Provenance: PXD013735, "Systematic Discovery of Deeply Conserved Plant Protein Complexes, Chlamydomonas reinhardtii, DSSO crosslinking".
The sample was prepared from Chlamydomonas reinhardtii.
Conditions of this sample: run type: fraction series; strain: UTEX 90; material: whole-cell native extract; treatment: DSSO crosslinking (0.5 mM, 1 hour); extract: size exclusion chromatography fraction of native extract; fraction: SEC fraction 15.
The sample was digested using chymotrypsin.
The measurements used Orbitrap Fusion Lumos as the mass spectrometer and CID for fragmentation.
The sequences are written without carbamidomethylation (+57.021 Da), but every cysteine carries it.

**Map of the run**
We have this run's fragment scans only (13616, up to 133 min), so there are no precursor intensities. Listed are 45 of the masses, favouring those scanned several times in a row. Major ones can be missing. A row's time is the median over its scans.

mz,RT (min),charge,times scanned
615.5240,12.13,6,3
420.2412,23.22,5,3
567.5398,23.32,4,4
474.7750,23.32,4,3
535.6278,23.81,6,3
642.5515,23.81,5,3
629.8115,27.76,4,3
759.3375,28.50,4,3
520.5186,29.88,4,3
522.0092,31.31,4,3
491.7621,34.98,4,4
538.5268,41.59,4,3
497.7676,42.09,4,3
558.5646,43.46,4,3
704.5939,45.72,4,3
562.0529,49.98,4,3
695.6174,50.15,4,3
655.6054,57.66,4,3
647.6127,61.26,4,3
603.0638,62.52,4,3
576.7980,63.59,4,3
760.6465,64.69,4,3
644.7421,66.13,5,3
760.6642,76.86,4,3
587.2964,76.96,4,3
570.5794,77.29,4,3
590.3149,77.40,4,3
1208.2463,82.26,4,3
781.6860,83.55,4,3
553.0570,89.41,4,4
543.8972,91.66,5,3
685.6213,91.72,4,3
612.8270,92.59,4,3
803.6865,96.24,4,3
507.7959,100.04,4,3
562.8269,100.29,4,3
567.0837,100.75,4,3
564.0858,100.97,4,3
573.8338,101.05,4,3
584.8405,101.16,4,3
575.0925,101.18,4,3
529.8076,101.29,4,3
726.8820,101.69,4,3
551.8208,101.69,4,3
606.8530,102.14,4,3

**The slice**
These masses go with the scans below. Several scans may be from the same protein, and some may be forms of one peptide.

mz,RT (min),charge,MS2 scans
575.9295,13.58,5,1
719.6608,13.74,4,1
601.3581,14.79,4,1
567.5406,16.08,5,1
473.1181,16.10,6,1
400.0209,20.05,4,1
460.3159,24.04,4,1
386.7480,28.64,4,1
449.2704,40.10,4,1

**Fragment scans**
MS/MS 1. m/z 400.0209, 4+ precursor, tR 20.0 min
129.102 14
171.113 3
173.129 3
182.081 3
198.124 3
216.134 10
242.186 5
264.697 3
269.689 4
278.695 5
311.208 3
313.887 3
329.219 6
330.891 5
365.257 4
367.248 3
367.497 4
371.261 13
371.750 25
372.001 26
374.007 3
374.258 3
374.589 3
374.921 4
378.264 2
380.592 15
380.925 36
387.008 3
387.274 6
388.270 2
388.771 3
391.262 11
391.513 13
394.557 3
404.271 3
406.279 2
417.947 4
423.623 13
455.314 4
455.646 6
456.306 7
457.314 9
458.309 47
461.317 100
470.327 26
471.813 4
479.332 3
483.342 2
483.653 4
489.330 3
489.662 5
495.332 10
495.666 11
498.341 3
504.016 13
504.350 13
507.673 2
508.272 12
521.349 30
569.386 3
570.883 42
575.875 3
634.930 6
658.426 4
Likeliest peptide: SKIKVVRKSIARVL (confidence 99%)
Protein: Uncharacterized protein (CHLRE_14g617900v5, A8HNX3)
Matched peaks: 198.124 b2-H2O+, 216.134 b2+, 242.186 internal KI, 269.689 b5-H2O++, 278.695 b5++, 311.208 b3-H2O+, 313.887 b8+++, 329.219 b3+, 378.264 y13++++, 380.592 b10+++, 380.925 y10+++, 387.274 y3+, 404.271 b11+++, 406.279 b7++, 423.623 y11+++, 456.306 b12+++, 457.314 b4+, 458.309 y4+, 461.317 y12+++, 470.327 b8++, 471.813 y8++, 483.342 internal KVVR, 489.330 b13+++, 489.662 b13+++ isotope, 504.016 y13+++, 504.350 y13+++ isotope, 521.349 y9++, 570.883 y10++, 634.930 y11++, 658.426 y6+

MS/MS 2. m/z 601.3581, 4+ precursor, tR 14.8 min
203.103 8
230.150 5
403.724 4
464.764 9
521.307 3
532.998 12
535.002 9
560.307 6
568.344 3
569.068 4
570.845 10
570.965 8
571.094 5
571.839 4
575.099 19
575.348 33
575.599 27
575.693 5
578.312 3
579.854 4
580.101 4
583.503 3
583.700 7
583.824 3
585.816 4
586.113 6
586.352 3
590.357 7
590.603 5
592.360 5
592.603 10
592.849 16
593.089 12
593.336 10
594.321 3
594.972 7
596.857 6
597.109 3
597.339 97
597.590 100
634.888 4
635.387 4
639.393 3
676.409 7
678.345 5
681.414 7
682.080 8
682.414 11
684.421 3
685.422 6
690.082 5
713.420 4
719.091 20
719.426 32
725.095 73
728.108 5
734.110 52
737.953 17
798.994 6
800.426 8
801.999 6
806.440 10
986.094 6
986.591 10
Likeliest peptide: TKEQANKKLVKTVKKEKAFPS (confidence 99%)
Protein: Uncharacterized protein (CHLRE_14g617900v5, A8HNX3)
Matched peaks: 203.103 y2+, 230.150 b2+, 403.724 y7++, 464.764 b8++, 521.307 b9++, 532.998 b14+++, 535.002 y14+++, 570.845 b10++, 575.693 b15+++, 596.857 parent-H2O++++, 597.109 parent-H2O++++ isotope, 634.888 b11++, 635.387 b11++ isotope, 639.393 y17+++, 676.409 b12-H2O++, 678.345 y6+, 681.414 y12++, 682.080 y18+++, 682.414 y18+++ isotope, 725.095 y19+++, 734.110 b19+++, 737.953 y13++, 798.994 b14++, 800.426 b7+, 801.999 y14++, 806.440 y7+

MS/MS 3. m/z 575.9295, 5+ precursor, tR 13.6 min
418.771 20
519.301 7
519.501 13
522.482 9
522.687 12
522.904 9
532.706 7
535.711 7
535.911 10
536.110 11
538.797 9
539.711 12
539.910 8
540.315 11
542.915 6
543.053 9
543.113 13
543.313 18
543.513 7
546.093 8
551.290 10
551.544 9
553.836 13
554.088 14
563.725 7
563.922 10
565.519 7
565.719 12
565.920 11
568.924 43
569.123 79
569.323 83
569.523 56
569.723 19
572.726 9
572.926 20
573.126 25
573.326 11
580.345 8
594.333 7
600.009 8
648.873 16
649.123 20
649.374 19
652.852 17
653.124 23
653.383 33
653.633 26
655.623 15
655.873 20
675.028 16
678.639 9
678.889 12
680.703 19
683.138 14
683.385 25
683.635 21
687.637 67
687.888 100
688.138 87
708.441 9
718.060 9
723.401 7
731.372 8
Likeliest peptide: KQSQRTAVRNKIKEENEKKKGKTF (confidence 60%)
Protein: Uncharacterized protein (CHLRE_14g617900v5, A8HNX3), if the peptide is right
Matched peaks: 418.771 y7++, 519.301 b9-H2O++, 540.315 y9++, 580.345 y5+, 649.374 b11++, 680.703 b17+++, 708.441 y6+, 723.401 b18+++

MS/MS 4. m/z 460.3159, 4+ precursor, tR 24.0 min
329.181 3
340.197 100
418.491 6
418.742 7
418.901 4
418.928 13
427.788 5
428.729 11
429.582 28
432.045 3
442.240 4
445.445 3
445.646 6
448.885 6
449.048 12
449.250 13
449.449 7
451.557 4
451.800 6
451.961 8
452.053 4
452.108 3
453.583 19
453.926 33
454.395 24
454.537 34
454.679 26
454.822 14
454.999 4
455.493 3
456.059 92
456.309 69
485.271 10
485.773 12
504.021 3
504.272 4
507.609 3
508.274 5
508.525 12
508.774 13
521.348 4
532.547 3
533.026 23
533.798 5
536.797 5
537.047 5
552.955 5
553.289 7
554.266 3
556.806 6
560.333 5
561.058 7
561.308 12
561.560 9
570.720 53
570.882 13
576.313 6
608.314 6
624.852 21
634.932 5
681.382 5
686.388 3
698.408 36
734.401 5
Compared with scan 1, the neutral mass is about 241.18 Da heavier. Shared peaks include scan 1's y9++, y10++ and y11++.
Likeliest peptide: KLSKIKVVRKSIARVL (confidence 70%)
Protein: Uncharacterized protein (CHLRE_14g617900v5, A8HNX3), if the peptide is right
Matched peaks: 456.059 parent-NH3++++, 456.309 parent-NH3++++ isotope, 521.348 y9++, 533.026 y14+++, 570.720 y15+++, 570.882 y10++, 634.932 y11++

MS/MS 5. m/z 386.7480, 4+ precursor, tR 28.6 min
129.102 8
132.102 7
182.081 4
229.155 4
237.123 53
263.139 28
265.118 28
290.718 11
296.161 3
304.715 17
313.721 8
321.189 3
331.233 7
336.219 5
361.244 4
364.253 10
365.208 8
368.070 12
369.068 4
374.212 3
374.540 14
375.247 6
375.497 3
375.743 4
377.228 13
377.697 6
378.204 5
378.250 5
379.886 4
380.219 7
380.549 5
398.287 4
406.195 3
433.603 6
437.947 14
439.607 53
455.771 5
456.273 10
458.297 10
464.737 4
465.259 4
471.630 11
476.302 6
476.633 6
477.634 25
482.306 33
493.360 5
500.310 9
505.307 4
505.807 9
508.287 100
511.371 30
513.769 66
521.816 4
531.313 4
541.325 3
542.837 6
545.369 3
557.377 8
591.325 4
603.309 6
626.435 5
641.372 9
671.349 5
Likeliest peptide: VKLRICTKAIKTL (confidence 95%)
Protein: Large ribosomal subunit protein bL28c (CHLRE_06g265800v5, A8HWS8)
Matched peaks: 132.102 y1+, 229.155 y4-NH3++, 361.244 y3+, 377.228 b6-NH3++, 437.947 b11+++, 439.607 y11+++, 471.630 b12+++, 482.306 y12+++, 500.310 b8++, 545.369 y5+

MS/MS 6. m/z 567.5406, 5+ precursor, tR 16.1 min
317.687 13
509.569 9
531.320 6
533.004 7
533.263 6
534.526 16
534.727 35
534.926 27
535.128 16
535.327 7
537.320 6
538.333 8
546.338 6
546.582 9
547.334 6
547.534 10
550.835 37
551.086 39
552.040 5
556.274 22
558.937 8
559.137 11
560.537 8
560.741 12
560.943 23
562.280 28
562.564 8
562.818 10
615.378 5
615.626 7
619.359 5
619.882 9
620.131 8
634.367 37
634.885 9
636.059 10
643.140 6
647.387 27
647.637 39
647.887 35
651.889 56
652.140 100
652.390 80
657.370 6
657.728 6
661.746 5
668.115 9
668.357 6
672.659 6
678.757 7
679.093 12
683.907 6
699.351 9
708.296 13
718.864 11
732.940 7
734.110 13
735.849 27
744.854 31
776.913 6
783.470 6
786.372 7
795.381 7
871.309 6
Against scan 2, this peptide measures about 431.26 Da heavier. The peaks in common include that scan's b11++, b14+++ and b19+++. Moved by the same mass, divided by the ion's charge: that scan's y2+ to 634.367 (y5+ here), y7++ to 619.359 (y10++ here), y14+++ to 678.757 (y17+++ here).
Likeliest peptide: TKEQANKKLVKTVKKEKAFPSRKF (confidence 90%)
Protein: Uncharacterized protein (CHLRE_14g617900v5, A8HNX3)
Matched peaks: 317.687 y5++, 533.004 b14+++, 537.320 y4+, 547.334 y23^5, 547.534 y23^5 isotope, 619.359 y10++, 634.367 y5+, 634.885 b11++, 636.059 y16+++, 678.757 y17+++, 679.093 y17+++ isotope, 732.940 y12++, 734.110 b19+++, 783.470 y13++

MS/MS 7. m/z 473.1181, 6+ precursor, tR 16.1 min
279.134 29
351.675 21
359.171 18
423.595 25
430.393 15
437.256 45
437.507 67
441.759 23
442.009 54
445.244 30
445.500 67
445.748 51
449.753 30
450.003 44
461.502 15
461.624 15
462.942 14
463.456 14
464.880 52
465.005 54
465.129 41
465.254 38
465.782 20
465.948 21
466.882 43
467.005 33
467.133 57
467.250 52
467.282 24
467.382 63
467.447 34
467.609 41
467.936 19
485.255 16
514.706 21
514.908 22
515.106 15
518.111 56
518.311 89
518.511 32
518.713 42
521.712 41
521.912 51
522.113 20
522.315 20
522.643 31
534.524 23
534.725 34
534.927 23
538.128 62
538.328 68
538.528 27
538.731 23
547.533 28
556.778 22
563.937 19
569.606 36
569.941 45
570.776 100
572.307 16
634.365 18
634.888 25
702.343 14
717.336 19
Likeliest peptide: TKEQANKKLVKTVKKEKAFPSRKF (confidence 60%)
Protein: Uncharacterized protein (CHLRE_14g617900v5, A8HNX3), if the peptide is right
Matched peaks: 423.595 b11+++, 522.643 y13+++, 634.365 y5+, 634.888 b11++

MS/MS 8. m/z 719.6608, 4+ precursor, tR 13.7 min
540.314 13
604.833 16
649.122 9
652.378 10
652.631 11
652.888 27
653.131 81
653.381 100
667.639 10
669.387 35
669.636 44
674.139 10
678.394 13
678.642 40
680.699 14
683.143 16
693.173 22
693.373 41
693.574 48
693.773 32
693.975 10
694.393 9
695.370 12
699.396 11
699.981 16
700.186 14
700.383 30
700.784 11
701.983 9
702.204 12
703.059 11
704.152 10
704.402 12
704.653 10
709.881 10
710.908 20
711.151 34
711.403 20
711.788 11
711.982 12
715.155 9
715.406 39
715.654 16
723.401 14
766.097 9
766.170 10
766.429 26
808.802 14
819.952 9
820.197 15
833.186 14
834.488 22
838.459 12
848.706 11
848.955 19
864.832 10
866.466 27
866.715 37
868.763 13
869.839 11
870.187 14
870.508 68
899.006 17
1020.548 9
Likeliest peptide: KQSQRTAVRNKIKEENEKKKGKTF (confidence 90%)
Protein: Uncharacterized protein (CHLRE_14g617900v5, A8HNX3)
Matched peaks: 540.314 y9++, 604.833 y10++, 680.699 b17+++, 715.155 parent-H2O++++, 715.406 parent-NH3++++, 715.654 parent-NH3++++ isotope, 723.401 b18+++, 766.097 b19+++, 808.802 b20+++, 834.488 b14++, 870.508 b22+++, 899.006 b15++, 1020.548 b17++

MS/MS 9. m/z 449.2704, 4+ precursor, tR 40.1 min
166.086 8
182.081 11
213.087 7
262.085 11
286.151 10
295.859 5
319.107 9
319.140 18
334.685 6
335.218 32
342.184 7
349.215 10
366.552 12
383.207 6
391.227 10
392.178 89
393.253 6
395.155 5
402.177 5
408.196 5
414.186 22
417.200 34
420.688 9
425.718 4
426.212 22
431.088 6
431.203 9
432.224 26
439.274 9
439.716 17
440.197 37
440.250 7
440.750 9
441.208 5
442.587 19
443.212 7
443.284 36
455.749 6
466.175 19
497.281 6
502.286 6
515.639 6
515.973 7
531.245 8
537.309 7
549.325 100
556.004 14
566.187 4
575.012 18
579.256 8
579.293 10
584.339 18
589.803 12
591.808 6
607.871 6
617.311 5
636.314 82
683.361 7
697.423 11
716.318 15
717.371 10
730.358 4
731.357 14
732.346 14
Likeliest peptide: AGVEKVIPDIRKRAEL (confidence 90%)
Protein: Amine oxidase domain-containing protein (CHLRE_16g674950v5, A8J3K3)
Matched peaks: 295.859 y7+++, 349.215 b7++, 366.552 y9+++, 443.284 y7++, 549.325 y9++, 556.004 y14+++, 575.012 y15+++, 584.339 b6+, 697.423 b7+

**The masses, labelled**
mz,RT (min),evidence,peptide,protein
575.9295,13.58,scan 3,KQSQRTAVRNKIKEENEKKKGKTF (uncertain),"Uncharacterized protein (A8HNX3), if the peptide is right"
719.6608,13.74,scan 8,KQSQRTAVRNKIKEENEKKKGKTF,Uncharacterized protein (A8HNX3)
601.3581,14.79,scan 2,TKEQANKKLVKTVKKEKAFPS,Uncharacterized protein (A8HNX3)
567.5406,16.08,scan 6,TKEQANKKLVKTVKKEKAFPSRKF,Uncharacterized protein (A8HNX3)
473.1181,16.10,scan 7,TKEQANKKLVKTVKKEKAFPSRKF (uncertain),"Uncharacterized protein (A8HNX3), if the peptide is right"
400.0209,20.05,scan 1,SKIKVVRKSIARVL,Uncharacterized protein (A8HNX3)
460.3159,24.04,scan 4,KLSKIKVVRKSIARVL (uncertain),"Uncharacterized protein (A8HNX3), if the peptide is right"
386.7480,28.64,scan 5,VKLRICTKAIKTL,Large ribosomal subunit protein bL28c (A8HWS8)
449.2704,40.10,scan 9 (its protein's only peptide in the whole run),AGVEKVIPDIRKRAEL,Amine oxidase domain-containing protein (A8J3K3) (rests on one peptide)

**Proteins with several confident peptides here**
- Scans 1, 2, 6 and 8: 4 peptides of Uncharacterized protein (CHLRE_14g617900v5, A8HNX3). These scans cover residues 45-58, 62-85 and 103-126 of its 130 residues. Scans 3, 4 and 7 may belong here too.